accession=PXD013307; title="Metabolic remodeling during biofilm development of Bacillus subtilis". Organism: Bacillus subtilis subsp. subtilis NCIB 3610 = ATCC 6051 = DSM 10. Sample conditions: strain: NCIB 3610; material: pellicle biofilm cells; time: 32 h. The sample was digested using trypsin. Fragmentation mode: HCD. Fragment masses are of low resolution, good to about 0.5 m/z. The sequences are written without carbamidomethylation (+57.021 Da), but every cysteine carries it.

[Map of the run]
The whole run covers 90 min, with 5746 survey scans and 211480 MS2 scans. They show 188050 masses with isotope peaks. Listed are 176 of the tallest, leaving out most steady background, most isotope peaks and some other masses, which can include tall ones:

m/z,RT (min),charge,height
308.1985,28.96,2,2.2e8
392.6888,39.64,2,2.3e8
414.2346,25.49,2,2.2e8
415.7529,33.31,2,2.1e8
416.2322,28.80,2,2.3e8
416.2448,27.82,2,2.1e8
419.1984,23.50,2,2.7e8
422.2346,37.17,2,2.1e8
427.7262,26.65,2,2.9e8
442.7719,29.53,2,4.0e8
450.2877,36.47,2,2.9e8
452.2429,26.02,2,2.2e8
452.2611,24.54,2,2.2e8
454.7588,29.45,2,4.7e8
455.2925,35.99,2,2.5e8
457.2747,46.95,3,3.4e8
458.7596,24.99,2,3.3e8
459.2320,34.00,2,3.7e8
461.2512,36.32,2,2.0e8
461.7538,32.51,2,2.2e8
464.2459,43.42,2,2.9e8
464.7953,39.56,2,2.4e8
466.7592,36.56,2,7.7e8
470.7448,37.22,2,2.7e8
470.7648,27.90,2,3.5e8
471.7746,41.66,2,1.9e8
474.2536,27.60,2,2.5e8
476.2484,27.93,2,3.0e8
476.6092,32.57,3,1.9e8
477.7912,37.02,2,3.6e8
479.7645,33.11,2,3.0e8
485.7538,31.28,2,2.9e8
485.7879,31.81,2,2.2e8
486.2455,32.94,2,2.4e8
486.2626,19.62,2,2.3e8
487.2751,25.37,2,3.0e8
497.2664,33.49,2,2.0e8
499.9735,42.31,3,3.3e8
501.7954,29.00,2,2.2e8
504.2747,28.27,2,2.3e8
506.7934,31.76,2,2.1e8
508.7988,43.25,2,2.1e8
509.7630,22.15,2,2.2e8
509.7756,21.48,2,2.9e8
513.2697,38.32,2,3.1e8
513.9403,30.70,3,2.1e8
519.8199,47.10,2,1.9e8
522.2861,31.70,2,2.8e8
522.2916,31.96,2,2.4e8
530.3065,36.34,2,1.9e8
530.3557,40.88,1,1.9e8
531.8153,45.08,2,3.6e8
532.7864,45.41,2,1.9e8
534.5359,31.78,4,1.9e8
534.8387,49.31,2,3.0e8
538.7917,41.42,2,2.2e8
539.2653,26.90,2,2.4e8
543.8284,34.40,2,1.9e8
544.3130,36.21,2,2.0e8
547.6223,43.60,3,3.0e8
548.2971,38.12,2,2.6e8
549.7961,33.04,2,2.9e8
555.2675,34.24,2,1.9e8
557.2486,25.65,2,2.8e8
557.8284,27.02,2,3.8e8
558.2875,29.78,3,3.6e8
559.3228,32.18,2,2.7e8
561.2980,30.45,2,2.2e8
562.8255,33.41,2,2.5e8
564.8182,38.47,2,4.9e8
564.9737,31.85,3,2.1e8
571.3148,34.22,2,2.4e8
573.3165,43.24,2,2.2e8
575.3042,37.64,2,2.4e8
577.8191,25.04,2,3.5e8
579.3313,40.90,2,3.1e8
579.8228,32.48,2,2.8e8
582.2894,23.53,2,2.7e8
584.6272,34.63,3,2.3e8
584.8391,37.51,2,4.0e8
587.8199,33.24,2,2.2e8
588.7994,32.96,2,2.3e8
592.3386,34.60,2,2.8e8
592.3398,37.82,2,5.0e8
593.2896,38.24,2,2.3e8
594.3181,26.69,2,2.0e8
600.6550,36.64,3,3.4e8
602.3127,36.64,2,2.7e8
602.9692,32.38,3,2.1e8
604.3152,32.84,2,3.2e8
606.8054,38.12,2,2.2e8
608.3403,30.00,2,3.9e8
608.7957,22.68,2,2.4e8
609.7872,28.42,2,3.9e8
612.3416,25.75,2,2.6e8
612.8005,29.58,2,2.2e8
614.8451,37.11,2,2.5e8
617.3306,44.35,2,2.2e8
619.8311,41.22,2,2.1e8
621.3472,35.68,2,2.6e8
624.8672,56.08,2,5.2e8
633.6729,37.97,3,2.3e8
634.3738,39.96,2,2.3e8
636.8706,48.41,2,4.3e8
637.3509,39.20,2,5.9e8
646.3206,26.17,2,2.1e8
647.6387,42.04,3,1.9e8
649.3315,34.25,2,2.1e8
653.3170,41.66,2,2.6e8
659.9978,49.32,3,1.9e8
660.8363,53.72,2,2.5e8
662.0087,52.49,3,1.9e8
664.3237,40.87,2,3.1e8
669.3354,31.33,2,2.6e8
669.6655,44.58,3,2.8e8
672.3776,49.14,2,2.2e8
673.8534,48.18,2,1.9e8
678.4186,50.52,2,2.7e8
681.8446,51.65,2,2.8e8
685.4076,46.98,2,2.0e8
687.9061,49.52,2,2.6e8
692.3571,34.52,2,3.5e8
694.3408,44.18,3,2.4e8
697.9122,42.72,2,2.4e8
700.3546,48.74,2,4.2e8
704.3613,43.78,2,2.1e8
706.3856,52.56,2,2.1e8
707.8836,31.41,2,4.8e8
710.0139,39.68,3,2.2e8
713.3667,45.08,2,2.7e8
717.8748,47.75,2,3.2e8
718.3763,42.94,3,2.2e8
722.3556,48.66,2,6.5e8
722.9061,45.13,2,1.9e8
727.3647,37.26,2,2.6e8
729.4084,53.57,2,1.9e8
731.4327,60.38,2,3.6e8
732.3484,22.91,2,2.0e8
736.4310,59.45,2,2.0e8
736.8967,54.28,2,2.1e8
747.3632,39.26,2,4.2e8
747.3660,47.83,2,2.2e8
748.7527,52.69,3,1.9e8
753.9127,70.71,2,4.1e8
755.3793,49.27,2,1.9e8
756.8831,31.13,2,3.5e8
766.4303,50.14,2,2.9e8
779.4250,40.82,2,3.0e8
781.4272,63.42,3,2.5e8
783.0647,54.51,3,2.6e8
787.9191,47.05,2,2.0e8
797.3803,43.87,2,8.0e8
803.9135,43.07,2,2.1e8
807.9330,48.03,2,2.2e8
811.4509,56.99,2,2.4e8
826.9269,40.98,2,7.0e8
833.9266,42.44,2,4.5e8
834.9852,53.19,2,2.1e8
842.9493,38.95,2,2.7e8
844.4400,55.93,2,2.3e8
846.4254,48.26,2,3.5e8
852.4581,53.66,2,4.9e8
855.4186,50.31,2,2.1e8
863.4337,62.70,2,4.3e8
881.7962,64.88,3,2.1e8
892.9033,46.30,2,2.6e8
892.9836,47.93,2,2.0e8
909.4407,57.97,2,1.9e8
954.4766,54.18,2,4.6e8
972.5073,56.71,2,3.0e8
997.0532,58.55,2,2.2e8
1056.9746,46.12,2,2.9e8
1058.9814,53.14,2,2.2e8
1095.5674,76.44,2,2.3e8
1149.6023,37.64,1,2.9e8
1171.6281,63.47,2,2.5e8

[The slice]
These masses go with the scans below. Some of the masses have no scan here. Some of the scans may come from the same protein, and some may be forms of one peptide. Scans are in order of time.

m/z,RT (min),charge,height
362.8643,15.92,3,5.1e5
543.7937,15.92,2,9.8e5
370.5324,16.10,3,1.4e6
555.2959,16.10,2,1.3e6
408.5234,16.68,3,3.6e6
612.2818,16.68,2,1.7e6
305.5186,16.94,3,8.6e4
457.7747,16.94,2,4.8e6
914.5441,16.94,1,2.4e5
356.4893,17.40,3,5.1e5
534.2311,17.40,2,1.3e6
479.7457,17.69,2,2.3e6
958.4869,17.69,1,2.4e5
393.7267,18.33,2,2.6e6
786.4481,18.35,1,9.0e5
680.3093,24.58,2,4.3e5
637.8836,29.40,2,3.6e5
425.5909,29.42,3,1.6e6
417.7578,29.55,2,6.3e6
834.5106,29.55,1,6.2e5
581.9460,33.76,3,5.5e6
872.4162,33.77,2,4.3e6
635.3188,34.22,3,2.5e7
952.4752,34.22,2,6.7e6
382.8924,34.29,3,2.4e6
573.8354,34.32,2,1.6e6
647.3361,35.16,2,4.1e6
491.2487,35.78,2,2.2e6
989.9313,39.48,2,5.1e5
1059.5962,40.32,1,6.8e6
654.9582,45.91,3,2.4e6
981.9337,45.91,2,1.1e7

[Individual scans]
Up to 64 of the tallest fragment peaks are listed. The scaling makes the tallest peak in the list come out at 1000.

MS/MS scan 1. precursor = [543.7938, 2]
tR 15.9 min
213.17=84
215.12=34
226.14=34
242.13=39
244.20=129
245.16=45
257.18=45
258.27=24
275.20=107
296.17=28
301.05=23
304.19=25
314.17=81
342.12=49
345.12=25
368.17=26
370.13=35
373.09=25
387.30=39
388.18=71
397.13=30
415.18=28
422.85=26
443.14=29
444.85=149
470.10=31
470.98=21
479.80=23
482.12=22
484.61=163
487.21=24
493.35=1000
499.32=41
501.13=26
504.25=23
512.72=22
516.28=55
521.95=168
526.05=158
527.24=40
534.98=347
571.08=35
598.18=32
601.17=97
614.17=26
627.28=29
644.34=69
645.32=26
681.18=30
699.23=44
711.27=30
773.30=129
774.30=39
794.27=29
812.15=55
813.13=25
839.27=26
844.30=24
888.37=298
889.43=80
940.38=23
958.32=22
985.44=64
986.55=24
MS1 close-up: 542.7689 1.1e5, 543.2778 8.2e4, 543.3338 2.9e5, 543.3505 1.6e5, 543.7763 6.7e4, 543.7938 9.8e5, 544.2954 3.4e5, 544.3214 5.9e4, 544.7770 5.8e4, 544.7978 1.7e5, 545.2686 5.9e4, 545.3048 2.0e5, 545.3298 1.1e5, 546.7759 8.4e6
Sequences that fit:
  TPDEQQLKK (0.99)
Fragment assignments:
257.18	y2-H2O
275.20	y2
314.17	b3
388.18	y3
443.14	b4
444.85	y7^2
493.35	y8^2
499.32	y4-NH3
516.28	y4
534.98	parent-H2O^2
571.08	b5
627.28	y5-NH3
644.34	y5
645.32	y5 13C
681.18	b6-H2O
699.23	b6
773.30	y6
774.30	y6 13C
794.27	b7-H2O
888.37	y7
889.43	y7 13C
940.38	b8
985.44	y8
986.55	y8 13C

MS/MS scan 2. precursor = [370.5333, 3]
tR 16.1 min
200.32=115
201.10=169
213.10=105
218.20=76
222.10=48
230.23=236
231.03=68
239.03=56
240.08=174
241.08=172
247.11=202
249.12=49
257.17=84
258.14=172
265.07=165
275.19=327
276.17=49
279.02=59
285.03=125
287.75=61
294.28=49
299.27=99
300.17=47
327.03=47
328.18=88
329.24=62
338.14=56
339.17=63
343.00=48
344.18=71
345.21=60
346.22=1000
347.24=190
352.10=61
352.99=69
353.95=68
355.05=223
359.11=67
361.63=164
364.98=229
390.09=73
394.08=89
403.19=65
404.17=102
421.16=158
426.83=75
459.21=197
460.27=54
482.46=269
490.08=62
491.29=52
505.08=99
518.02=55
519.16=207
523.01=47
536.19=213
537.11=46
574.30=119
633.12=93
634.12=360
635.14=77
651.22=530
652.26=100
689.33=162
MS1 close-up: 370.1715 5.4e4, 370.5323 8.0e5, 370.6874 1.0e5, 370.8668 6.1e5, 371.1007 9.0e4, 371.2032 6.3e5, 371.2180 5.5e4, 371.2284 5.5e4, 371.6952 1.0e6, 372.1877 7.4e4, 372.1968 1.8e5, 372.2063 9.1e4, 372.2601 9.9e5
Sequences that fit:
  KEYDDIAKK (0.99)
Fragment assignments:
230.23	y4^2
240.08	b2-H2O
257.17	y2-H2O
258.14	b2
275.19	y2
287.75	y5^2
328.18	y3-H2O or y8^3
346.22	y3
403.19	b3-H2O
404.17	b3-NH3
421.16	b3
426.83	y7^2
459.21	y4
460.27	y4 13C
482.46	b8^2 or y8-H2O^2
536.19	b4
537.11	b4 13C
574.30	y5
651.22	b5
652.26	b5 13C
689.33	y6

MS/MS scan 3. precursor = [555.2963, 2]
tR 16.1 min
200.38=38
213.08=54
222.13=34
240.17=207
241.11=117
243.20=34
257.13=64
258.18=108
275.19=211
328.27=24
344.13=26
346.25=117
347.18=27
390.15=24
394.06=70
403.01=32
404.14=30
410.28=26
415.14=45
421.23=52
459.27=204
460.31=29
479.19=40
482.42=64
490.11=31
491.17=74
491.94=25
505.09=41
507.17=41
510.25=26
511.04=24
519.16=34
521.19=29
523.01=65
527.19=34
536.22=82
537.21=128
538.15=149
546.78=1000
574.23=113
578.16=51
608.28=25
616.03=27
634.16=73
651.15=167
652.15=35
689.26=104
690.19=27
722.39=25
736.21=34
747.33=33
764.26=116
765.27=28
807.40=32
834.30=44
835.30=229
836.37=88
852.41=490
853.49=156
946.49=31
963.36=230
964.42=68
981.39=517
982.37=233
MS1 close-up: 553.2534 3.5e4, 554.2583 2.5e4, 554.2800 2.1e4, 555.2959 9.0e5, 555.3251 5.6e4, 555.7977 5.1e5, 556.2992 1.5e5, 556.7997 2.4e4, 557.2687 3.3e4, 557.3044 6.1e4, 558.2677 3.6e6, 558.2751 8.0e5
The same neutral mass as scan 2, at another charge and at about the same time. The peaks in common include scan 2's b3, b4, b5, y2, y3, y4, y5 and y6.
Sequences that fit:
  KEYDDIAKK (0.99)
Fragment assignments:
240.17	b2-H2O
257.13	y2-H2O
258.18	b2 or y2-NH3
275.19	y2
346.25	y3
421.23	b3
459.27	y4
460.31	y4 13C
491.17	y8^2
519.16	b4-NH3
536.22	b4
574.23	y5
634.16	b5-NH3
651.15	b5
652.15	b5 13C
689.26	y6
690.19	y6 13C
747.33	b6-NH3
764.26	b6
765.27	b6 13C
834.30	y7-H2O
835.30	b7
836.37	b7 13C
852.41	y7
853.49	y7 13C
963.36	b8
981.39	y8
982.37	y8 13C

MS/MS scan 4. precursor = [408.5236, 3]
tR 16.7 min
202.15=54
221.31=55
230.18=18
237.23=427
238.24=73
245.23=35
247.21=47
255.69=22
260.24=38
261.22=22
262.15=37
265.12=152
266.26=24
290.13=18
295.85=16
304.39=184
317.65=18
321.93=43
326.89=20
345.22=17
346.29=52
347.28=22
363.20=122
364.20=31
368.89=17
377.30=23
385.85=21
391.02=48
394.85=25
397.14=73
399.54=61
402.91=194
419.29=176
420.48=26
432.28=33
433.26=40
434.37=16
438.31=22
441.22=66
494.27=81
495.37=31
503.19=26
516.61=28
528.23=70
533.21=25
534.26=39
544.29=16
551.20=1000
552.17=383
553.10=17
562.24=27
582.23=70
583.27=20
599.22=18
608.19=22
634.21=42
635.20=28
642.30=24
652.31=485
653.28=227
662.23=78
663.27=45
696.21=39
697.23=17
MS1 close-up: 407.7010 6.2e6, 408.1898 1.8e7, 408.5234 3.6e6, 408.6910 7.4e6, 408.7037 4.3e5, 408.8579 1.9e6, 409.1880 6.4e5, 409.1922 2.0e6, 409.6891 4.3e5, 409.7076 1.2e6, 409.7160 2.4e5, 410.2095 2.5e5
Sequences that fit:
  RFDYNSHER (0.99)
Fragment assignments:
265.12	y4^2
304.39	y2 or b2
402.91	parent-H2O^3
419.29	b3
420.48	b3 13C
441.22	y3
528.23	y4
582.23	b4
583.27	b4 13C
642.30	y5

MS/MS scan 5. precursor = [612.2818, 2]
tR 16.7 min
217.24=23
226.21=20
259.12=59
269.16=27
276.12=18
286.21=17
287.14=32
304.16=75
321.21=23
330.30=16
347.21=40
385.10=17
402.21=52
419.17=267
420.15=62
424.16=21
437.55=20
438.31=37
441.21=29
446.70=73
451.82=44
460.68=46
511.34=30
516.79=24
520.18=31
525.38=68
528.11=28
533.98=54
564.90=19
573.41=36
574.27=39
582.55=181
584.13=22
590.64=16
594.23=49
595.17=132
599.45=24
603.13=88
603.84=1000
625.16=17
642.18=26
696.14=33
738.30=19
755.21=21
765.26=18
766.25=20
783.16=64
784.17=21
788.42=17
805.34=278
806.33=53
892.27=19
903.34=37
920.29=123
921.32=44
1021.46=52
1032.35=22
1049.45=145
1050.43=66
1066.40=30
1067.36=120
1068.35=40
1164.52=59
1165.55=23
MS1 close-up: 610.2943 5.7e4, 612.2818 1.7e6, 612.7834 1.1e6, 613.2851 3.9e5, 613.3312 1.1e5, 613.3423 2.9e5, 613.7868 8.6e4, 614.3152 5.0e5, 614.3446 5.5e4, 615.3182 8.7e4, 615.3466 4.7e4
The same neutral mass as scan 4, at another charge and at about the same time. Recurring here: scan 4's b3, y3 and y5.
Sequences that fit:
  RFDYNSHER (0.99)
Fragment assignments:
276.12	a2
402.21	b3-NH3
419.17	b3
420.15	b3 13C
424.16	y3-NH3
441.21	y3
603.13	parent-H2O^2
642.18	y5
765.26	b6-H2O
766.25	b6-NH3
805.34	y6
806.33	y6 13C
920.29	y7 or b7
1021.46	a8
1032.35	b8-NH3
1049.45	b8
1067.36	y8
1068.35	y8 13C

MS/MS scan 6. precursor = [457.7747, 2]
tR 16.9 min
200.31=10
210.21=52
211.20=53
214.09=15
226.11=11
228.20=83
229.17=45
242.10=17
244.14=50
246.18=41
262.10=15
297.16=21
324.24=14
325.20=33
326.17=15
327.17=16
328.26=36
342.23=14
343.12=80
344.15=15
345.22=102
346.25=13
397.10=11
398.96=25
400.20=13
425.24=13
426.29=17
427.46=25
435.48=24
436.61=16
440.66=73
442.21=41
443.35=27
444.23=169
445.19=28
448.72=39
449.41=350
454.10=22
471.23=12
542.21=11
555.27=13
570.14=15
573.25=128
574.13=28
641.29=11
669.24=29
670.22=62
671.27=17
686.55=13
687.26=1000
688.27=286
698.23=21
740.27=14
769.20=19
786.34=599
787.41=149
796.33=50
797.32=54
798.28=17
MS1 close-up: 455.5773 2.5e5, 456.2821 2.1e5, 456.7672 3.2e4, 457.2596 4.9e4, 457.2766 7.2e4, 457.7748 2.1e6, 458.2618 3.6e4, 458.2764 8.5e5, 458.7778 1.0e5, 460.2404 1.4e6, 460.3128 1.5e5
Sequences that fit:
  KVNEVVAR (0.99)
Fragment assignments:
210.21	b2-H2O
211.20	b2-NH3
228.20	b2
246.18	y2
325.20	b3-NH3
328.26	y3-NH3
345.22	y3
444.23	y4
445.19	y4 13C
448.72	parent-H2O^2
454.10	b4-NH3
573.25	y5
574.13	y5 13C
670.22	y6-NH3
671.27	y6-NH3 13C
687.26	y6
688.27	y6 13C
786.34	y7
787.41	y7 13C

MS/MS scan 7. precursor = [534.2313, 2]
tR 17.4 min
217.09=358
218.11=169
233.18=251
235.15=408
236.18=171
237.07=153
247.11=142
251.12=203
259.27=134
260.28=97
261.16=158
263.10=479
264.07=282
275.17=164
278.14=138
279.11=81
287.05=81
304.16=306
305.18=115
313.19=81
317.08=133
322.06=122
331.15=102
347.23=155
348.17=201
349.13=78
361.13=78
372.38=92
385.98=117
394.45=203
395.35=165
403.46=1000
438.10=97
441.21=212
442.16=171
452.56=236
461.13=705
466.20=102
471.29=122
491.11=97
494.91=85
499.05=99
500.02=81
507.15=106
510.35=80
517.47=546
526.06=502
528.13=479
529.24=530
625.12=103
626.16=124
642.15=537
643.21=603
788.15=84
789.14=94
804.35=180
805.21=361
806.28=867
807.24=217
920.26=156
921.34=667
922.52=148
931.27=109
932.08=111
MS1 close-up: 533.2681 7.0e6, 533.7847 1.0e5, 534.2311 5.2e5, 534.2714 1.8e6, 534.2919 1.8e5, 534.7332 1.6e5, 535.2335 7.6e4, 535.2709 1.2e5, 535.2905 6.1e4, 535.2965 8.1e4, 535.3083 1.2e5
Compared with scan 4, the neutral mass is about 156.10 Da lighter. Shared peaks include scan 4's y3, y4 and y5. Shifted by that mass: scan 4's b3 to 263.10 (b2 here).
Sequences that fit:
  FDYNSHER (0.99)
Fragment assignments:
235.15	a2
263.10	b2
287.05	y2-NH3
304.16	y2
403.46	y6^2
441.21	y3
461.13	y7^2
526.06	parent-NH3^2
528.13	y4
642.15	y5
805.21	y6
920.26	y7

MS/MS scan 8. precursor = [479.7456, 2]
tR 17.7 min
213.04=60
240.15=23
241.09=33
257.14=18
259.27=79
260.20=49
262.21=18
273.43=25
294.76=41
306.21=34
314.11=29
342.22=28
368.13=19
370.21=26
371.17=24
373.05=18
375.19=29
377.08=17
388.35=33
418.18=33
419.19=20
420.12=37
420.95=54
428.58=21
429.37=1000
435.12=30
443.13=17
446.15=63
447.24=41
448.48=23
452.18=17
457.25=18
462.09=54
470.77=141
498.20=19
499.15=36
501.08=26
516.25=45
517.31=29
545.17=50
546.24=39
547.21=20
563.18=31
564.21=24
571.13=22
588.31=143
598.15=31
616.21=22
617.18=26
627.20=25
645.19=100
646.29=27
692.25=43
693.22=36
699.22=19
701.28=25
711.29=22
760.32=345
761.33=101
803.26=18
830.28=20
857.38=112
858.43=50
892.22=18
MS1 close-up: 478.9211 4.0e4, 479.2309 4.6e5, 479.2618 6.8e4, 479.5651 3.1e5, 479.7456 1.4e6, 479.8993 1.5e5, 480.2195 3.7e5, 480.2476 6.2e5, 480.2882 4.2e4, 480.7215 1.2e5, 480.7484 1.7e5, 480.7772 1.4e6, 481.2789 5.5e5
Compared with scan 1, the neutral mass is about 128.10 Da lighter. Recurring here: scan 1's b3, b4, b5 and b6. Shifted by that mass: scan 1's y3 to 260.20 (y2 here), y4 to 388.35 (y3 here), y5 to 516.25 (y4 here), y6 to 645.19 (y5 here), y7 to 760.32 (y6 here).
Sequences that fit:
  TPDEQQLK (0.99)
Fragment assignments:
260.20	y2
314.11	b3
370.21	y3-H2O
388.35	y3
429.37	y7^2
443.13	b4
470.77	parent-H2O^2
516.25	y4
571.13	b5
627.20	y5-H2O
645.19	y5
646.29	y5 13C
699.22	b6
760.32	y6
761.33	y6 13C
857.38	y7
858.43	y7 13C

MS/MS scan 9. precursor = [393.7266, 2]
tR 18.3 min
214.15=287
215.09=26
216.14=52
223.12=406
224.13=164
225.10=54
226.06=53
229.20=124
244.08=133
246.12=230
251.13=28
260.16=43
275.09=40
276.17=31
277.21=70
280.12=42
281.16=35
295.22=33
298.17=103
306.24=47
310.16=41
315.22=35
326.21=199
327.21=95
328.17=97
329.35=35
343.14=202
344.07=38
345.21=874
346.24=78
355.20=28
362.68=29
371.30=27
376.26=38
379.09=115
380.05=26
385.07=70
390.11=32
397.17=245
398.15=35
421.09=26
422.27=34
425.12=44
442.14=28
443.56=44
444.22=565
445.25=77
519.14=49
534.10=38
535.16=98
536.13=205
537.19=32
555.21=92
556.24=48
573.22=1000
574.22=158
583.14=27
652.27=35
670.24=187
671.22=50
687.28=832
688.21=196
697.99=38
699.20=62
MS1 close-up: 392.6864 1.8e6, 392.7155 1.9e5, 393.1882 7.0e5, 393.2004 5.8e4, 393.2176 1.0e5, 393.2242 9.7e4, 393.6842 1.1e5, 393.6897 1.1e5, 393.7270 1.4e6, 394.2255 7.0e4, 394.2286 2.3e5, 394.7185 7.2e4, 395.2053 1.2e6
Relative to scan 6, the neutral mass is about 128.10 Da lighter. The peaks in common include scan 6's y2, y3, y4, y5 and y6.
Sequences that fit:
  VNEVVAR (0.99)
Fragment assignments:
214.15	b2
223.12	y4^2
246.12	y2
315.22	a3
326.21	b3-NH3
328.17	y3-NH3
343.14	b3
345.21	y3
425.12	b4-NH3
442.14	b4
444.22	y4
445.25	y4 13C
573.22	y5
574.22	y5 13C
687.28	y6
688.21	y6 13C

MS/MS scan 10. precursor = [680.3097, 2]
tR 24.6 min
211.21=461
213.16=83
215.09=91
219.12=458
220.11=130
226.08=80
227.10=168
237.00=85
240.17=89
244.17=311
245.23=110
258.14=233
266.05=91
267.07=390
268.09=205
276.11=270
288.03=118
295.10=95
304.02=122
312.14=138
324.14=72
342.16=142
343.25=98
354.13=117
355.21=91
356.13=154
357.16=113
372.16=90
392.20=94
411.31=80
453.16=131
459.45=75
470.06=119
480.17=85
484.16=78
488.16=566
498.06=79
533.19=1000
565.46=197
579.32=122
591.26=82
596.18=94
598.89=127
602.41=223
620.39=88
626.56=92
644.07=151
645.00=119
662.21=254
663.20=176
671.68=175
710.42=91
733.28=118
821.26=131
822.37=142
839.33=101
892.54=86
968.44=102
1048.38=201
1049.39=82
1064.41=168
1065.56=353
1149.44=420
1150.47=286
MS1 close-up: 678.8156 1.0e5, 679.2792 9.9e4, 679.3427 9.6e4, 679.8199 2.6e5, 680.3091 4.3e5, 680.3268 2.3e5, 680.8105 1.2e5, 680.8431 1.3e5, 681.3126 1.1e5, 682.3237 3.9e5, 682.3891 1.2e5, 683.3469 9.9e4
Sequences that fit:
  PLTGEEMNPDEK (0.99)
Fragment assignments:
211.21	b2
258.14	y2-H2O
276.11	y2
312.14	b3
480.17	b5-H2O
488.16	y4
498.06	b5
733.28	y6
1048.38	y9
1049.39	y9 13C
1149.44	y10
1150.47	y10 13C

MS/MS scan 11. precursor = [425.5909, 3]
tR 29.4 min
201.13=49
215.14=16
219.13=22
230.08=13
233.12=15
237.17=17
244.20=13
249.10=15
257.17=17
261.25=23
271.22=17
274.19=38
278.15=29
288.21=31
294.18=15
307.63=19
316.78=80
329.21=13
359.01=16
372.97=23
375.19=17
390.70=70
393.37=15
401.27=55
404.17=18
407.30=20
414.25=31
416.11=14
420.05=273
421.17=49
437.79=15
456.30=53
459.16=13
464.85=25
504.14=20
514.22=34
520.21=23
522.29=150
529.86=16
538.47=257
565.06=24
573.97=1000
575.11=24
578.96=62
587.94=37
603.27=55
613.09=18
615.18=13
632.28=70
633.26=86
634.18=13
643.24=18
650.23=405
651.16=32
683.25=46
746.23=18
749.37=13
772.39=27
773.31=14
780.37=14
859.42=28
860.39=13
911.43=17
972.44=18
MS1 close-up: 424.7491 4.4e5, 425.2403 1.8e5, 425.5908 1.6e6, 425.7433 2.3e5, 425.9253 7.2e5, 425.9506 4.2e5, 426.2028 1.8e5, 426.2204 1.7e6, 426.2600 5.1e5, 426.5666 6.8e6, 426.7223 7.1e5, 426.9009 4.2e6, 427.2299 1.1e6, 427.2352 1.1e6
Sequences that fit:
  KAFREEILIR (0.99)
Fragment assignments:
201.13	y3^2
288.21	y2
316.78	b5^2
401.27	y3
464.85	y7^2
514.22	y4
538.47	y8^2
573.97	y9^2
632.28	b5
772.39	y6
773.31	y6 13C

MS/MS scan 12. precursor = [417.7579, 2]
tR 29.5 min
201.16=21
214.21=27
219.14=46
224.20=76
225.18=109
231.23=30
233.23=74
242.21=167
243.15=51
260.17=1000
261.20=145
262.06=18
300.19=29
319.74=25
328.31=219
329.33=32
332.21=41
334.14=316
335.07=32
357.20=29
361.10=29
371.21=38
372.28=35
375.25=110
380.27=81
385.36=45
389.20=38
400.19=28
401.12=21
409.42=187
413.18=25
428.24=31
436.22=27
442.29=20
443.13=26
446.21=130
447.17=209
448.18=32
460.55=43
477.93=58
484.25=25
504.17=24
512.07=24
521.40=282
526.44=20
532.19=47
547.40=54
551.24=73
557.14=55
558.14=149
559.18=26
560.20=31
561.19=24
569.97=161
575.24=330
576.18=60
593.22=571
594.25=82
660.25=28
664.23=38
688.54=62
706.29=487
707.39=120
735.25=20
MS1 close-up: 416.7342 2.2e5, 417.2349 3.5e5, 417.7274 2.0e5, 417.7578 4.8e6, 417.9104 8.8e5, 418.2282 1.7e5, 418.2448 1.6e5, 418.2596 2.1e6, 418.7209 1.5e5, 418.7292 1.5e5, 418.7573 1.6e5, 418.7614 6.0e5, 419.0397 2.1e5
Sequences that fit:
  KLFADLK (0.99)
Fragment assignments:
214.21	a2
224.20	b2-H2O
225.18	b2-NH3
242.21	b2
260.17	y2
357.20	y3-H2O
371.21	b3-H2O
375.25	y3
389.20	b3
428.24	y4-H2O
442.29	b4-H2O
443.13	b4-NH3
446.21	y4
558.14	b5-NH3
559.18	b5-NH3 13C
575.24	b5
593.22	y5
594.25	y5 13C
706.29	y6
707.39	y6 13C

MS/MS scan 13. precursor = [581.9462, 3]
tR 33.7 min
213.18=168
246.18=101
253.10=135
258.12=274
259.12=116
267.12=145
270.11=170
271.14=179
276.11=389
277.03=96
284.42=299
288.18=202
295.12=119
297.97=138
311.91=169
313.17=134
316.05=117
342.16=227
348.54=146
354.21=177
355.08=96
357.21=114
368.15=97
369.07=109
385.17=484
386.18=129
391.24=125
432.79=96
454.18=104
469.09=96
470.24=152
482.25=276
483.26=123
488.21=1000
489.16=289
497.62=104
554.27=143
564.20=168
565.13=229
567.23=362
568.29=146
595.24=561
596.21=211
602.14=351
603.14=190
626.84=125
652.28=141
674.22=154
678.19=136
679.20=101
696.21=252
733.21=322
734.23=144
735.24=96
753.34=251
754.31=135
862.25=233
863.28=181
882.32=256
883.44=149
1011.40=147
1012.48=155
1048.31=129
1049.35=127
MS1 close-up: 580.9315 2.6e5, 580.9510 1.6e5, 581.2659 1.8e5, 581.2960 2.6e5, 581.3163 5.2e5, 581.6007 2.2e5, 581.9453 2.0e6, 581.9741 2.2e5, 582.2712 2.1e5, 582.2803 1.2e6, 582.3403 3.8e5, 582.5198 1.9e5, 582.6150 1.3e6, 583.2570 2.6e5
Compared with scan 10, this peptide measures about 384.21 Da heavier. Recurring here: scan 10's y2, y4, y6 and y9. Shifted by that mass: scan 10's b2 to 595.24 (b5 here), b5 to 882.32 (b8 here).
Sequences that fit:
  LRDPLTGEEMNPDEK (0.99)
Fragment assignments:
253.10	b2-NH3
270.11	b2
276.11	y2
357.21	a3
368.15	b3-NH3 or b7-H2O^2
385.17	b3
386.18	b3 13C
391.24	y3
432.79	b8-H2O^2
454.18	a4
482.25	b4
488.21	y4
489.16	y4 13C
567.23	a5
595.24	b5
596.21	b5 13C
602.14	y5
733.21	y6
734.23	y6 13C
753.34	b7
754.31	b7 13C
862.25	y7
882.32	b8
883.44	b8 13C
1011.40	b9
1048.31	y9

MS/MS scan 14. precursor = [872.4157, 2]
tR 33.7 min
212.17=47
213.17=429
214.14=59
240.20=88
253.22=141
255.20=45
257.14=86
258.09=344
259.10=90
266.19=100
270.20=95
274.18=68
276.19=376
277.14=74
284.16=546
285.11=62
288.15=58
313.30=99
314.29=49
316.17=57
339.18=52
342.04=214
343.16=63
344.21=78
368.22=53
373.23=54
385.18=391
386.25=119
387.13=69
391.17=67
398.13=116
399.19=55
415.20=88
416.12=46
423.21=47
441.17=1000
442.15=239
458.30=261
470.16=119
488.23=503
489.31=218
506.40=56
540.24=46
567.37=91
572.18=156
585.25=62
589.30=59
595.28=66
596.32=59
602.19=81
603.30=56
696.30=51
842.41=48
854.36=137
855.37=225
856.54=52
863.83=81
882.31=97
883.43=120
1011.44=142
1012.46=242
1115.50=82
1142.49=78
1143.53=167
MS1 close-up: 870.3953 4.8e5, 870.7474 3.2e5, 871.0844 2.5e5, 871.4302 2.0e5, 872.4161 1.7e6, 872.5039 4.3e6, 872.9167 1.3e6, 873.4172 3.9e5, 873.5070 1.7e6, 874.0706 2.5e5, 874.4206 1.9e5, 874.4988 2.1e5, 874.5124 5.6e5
Same neutral mass as scan 13, at another charge and at about the same time. Recurring here: that scan's b3, b5, b8, b9, y2, y3, y4 and y5.
Sequences that fit:
  LRDPLTGEEMNPDEK (0.99)
Fragment assignments:
253.22	b2-NH3
258.09	y2-H2O
270.20	b2
276.19	y2
368.22	b3-NH3
373.23	y3-H2O
385.18	b3
386.25	b3 13C
391.17	y3
470.16	y4-H2O
488.23	y4
489.31	y4 13C
567.37	a5
585.25	y5-NH3
595.28	b5
602.19	y5
696.30	b6
882.31	b8
1011.44	b9
1142.49	b10

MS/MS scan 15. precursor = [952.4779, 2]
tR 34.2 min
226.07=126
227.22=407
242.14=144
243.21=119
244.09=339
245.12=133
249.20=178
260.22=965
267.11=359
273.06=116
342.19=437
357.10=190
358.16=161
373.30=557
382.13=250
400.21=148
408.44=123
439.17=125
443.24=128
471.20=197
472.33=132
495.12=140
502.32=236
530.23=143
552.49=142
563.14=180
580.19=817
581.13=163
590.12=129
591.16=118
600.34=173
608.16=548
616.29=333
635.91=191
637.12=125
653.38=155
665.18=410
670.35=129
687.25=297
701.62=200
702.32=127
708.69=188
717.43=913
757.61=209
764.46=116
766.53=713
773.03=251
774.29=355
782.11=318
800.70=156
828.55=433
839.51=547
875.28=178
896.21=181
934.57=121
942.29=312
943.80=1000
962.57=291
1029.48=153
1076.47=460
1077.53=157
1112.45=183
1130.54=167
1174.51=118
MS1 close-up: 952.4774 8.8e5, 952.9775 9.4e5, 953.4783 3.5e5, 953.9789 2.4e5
Sequences that fit:
  LIDEHGYNSTSANELLK (0.99)
Fragment assignments:
227.22	b2
242.14	y2-H2O
260.22	y2
342.19	b3
373.30	y3
443.24	a4
471.20	b4
502.32	y4
590.12	b5-H2O
608.16	b5
616.29	y5
665.18	b6
670.35	y6-NH3
687.25	y6
717.43	y13^2
766.53	b14^2
774.29	y7
782.11	y14^2
828.55	b7
839.51	y15^2
875.28	y8
896.21	y16^2
942.29	b8
943.80	parent-H2O^2
962.57	y9
1029.48	b9
1076.47	y10
1077.53	y10 13C
1112.45	b10-H2O
1130.54	b10

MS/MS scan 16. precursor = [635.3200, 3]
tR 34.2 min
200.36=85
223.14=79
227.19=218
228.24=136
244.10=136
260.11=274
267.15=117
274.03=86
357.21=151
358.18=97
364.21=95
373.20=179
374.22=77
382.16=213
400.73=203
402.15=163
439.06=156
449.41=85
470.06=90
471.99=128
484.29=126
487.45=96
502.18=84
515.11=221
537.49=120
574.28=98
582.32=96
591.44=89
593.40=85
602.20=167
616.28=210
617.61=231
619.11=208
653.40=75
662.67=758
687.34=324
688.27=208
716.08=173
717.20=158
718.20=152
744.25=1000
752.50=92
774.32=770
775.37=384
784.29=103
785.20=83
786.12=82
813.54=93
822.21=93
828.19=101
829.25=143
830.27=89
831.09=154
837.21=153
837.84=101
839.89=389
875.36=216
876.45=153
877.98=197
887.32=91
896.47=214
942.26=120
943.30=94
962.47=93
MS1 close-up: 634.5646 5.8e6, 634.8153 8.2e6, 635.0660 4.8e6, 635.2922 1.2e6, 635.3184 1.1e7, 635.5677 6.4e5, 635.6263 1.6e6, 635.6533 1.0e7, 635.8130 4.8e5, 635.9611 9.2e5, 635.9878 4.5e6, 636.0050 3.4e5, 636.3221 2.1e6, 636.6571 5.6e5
Same neutral mass as scan 15, in a different charge state and at about the same time. Recurring here: that scan's y3, y4, y5, y6, y7, y8, y9 and y15^2.
Sequences that fit:
  LIDEHGYNSTSANELLK (0.99)
Fragment assignments:
227.19	b2
260.11	y2
373.20	y3
484.29	y4-H2O
502.18	y4
515.11	b9^2
616.28	y5
687.34	y6
774.32	y7
775.37	y7 13C
839.89	y15^2
875.36	y8
876.45	y8 13C
942.26	b8
962.47	y9

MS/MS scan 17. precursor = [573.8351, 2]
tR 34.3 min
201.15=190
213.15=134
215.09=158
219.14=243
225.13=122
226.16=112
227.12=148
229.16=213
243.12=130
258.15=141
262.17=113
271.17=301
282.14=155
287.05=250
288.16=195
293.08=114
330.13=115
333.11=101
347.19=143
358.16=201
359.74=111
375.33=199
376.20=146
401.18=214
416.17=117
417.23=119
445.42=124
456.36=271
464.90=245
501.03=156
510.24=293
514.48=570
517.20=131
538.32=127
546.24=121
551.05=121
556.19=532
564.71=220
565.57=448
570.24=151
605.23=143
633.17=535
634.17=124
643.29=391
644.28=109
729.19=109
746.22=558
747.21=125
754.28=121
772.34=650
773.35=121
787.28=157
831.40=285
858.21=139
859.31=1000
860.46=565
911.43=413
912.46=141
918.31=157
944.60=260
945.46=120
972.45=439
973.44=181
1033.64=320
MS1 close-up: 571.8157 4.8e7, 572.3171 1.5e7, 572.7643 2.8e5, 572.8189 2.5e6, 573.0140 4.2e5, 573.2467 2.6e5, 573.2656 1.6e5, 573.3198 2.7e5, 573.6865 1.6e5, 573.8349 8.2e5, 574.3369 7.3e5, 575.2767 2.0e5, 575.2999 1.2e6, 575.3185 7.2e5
Against scan 11, the neutral mass is about 128.10 Da lighter. Recurring here: that scan's y3, y6, y7^2 and y8^2.
Sequences that fit:
  AFREEILIR (0.99)
Fragment assignments:
219.14	b2
347.19	a3
358.16	b3-NH3
401.18	y3
464.90	y7^2
538.32	y8^2
564.71	parent-H2O^2
565.57	parent-NH3^2
605.23	a5
633.17	b5
634.17	b5 13C
643.29	y5
644.28	y5 13C
746.22	b6
747.21	b6 13C
772.34	y6
773.35	y6 13C
831.40	a7
859.31	b7
860.46	b7 13C
911.43	y7-NH3
912.46	y7-NH3 13C
972.45	b8
973.44	b8 13C

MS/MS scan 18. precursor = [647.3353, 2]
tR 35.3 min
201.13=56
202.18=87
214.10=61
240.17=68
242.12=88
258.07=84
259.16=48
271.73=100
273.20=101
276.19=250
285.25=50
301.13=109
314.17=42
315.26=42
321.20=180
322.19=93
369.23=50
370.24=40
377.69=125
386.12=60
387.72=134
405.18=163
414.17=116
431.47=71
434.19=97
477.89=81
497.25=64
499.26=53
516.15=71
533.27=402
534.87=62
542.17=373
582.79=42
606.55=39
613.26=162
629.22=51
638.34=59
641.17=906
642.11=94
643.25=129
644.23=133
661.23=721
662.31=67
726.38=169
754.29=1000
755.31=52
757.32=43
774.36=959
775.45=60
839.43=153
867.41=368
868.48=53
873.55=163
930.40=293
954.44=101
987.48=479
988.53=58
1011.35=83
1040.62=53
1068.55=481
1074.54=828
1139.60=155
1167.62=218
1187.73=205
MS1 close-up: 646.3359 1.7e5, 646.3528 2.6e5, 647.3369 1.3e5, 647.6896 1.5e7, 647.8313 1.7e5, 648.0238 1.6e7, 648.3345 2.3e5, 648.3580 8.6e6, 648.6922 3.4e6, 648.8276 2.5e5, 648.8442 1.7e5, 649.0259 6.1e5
Sequences that fit: none found

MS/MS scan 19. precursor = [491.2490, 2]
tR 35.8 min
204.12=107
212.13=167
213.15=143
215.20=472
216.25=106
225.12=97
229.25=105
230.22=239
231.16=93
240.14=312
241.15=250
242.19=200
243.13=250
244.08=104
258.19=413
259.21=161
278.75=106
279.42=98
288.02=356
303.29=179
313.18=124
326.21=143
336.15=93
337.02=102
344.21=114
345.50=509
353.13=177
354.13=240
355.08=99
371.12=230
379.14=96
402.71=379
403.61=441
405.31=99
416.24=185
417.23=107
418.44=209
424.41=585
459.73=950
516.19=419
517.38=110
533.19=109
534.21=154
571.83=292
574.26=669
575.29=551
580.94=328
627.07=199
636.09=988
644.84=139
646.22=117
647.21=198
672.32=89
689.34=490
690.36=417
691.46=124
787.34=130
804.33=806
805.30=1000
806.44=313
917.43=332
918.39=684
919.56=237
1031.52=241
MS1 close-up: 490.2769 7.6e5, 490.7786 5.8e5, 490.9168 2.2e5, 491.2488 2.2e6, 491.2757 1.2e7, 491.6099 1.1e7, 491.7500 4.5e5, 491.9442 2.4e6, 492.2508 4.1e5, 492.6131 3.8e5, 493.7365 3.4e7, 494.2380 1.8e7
Relative to scan 3, the neutral mass is about 128.09 Da lighter. The peaks in common include that scan's y5 and y6. Moved by the same mass: scan 3's b6 to 636.09 (b5 here).
Sequences that fit:
  EYDDIAKK (0.50)
  anything else (0.50)
Fragment assignments:
230.22	y4^2
288.02	y5^2
345.50	y6^2
574.26	y5
636.09	b5
672.32	y6-NH3
689.34	y6

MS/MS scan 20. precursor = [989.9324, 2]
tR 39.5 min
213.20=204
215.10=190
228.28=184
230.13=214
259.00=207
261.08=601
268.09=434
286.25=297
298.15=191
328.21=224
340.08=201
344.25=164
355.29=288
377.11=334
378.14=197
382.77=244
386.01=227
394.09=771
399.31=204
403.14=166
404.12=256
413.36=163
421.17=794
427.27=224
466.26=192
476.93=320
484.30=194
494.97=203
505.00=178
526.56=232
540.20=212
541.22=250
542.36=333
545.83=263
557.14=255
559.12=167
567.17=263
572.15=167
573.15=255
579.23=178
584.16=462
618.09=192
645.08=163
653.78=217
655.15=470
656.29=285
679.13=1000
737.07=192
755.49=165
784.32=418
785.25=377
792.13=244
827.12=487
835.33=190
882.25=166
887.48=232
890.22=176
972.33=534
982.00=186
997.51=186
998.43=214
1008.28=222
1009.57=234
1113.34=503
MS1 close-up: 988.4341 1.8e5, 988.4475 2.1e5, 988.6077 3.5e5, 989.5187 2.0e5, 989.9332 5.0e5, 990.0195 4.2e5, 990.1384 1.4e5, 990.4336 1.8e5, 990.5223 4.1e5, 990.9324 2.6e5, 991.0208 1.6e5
Sequences that fit:
  TLM[+15.9949]DNYLDNVEAYCNK (0.99)
Fragment assignments:
215.10	b2
261.08	y2
403.14	y3-H2O
404.12	y3-NH3
421.17	y3
476.93	b4
567.17	y4-NH3
573.15	b5-H2O
584.16	y4
655.15	y5
737.07	b6-NH3
784.32	y6
997.51	y8

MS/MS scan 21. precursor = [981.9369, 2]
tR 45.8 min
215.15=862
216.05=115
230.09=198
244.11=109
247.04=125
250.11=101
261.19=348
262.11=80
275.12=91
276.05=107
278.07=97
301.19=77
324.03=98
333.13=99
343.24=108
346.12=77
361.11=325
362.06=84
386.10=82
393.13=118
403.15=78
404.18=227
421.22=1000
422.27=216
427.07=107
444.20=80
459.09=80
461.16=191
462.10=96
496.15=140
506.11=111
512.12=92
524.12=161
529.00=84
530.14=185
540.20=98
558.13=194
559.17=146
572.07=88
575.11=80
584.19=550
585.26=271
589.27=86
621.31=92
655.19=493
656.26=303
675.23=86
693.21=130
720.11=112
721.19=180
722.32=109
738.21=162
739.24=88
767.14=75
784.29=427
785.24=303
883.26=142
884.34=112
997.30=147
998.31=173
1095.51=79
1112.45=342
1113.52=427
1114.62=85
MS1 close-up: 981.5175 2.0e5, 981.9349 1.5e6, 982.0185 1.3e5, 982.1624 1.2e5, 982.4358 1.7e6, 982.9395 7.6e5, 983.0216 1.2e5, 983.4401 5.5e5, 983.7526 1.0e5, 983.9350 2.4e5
Against scan 20, this peptide measures about 15.99 Da lighter. Shared peaks include scan 20's b2, y2, y3, y4, y5, y6 and y8. Shifted by that mass: scan 20's b4 to 461.16.
Sequences that fit:
  TLMDNYLDNVEAYCNK (0.99)
Fragment assignments:
215.15	b2
244.11	y2-NH3
261.19	y2
346.12	b3
403.15	y3-H2O
404.18	y3-NH3
421.22	y3
422.27	y3 13C
461.16	b4
558.13	b5-NH3
575.11	b5
584.19	y4
585.26	y4 13C
655.19	y5
720.11	b6-H2O
721.19	b6-NH3
722.32	b6-NH3 13C
738.21	b6
739.24	b6 13C
767.14	y6-NH3
784.29	y6
883.26	y7
997.30	y8
1095.51	y9-NH3
1112.45	y9

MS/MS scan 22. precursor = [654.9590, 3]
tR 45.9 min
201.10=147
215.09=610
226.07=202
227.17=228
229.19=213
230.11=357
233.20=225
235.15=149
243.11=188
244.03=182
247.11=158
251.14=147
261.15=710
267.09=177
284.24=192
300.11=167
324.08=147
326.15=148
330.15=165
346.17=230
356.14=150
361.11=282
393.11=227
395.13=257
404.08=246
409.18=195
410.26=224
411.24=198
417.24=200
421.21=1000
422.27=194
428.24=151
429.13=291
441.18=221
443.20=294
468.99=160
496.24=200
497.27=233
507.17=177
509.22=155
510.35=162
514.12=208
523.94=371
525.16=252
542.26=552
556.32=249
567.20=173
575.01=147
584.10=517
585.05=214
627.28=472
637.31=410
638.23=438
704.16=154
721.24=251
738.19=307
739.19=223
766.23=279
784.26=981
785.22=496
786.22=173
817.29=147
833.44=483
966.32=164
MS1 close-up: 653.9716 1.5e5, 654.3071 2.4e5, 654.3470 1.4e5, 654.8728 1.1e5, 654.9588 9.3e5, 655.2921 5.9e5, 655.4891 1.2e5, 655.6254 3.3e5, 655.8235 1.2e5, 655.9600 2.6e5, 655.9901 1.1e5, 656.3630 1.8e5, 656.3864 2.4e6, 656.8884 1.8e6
The same neutral mass as scan 21, at another charge and at about the same time. The peaks in common include scan 21's b2, b3, b6, y2, y3, y4 and y6.
Sequences that fit:
  TLMDNYLDNVEAYCNK (0.99)
Fragment assignments:
215.09	b2
243.11	y2-H2O
261.15	y2
346.17	b3
404.08	y3-NH3
421.21	y3
422.27	y3 13C
567.20	y4-NH3
584.10	y4
585.05	y4 13C
637.31	y5-H2O
638.23	y5-NH3
721.24	b6-NH3
738.19	b6
766.23	y6-H2O
784.26	y6
785.22	y6 13C
966.32	b8

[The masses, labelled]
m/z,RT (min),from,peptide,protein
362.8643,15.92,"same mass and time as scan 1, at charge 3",TPDEQQLKK,prkA
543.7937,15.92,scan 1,TPDEQQLKK,prkA
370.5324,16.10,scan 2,KEYDDIAKK,prkA
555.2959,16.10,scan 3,KEYDDIAKK,prkA
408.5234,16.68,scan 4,RFDYNSHER,prkA
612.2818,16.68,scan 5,RFDYNSHER,prkA
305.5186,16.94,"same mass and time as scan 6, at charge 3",KVNEVVAR,prkA
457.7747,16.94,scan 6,KVNEVVAR,prkA
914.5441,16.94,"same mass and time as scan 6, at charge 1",KVNEVVAR,prkA
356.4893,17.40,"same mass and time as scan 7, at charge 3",FDYNSHER,prkA
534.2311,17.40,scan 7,FDYNSHER,prkA
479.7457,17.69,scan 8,TPDEQQLK,prkA
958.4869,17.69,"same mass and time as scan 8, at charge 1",TPDEQQLK,prkA
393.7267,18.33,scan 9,VNEVVAR,prkA
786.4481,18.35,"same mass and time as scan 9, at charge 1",VNEVVAR,prkA
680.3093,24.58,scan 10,PLTGEEMNPDEK,prkA
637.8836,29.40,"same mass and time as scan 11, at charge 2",KAFREEILIR,prkA
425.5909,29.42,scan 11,KAFREEILIR,prkA
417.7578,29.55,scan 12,KLFADLK,prkA
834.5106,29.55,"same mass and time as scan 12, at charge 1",KLFADLK,prkA
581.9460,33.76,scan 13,LRDPLTGEEMNPDEK,prkA
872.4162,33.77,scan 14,LRDPLTGEEMNPDEK,prkA
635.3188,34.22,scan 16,LIDEHGYNSTSANELLK,prkA
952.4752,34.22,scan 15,LIDEHGYNSTSANELLK,prkA
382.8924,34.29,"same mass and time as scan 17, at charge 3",AFREEILIR,prkA
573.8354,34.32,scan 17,AFREEILIR,prkA
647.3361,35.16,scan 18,no label,-
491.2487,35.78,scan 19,EYDDIAKK (uncertain),"prkA, if the peptide is right"
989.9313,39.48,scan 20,TLM[+15.9949]DNYLDNVEAYCNK,prkA
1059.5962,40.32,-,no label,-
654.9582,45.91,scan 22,TLMDNYLDNVEAYCNK,prkA
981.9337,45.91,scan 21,TLMDNYLDNVEAYCNK,prkA

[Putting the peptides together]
- Scans 1, 2, 3, 4, 5, 6, 7, 8, 9, 10, 11, 12, 13, 14, 15, 16, 17, 20, 21 and 22: 14 peptides of ATP-dependent protease PrkA (prkA, P39134). These scans cover residues 466-474, 490-505, 508-522, 539-548, 558-566, 574-580 and 591-623 of its 631 residues. Scan 19 may belong here too.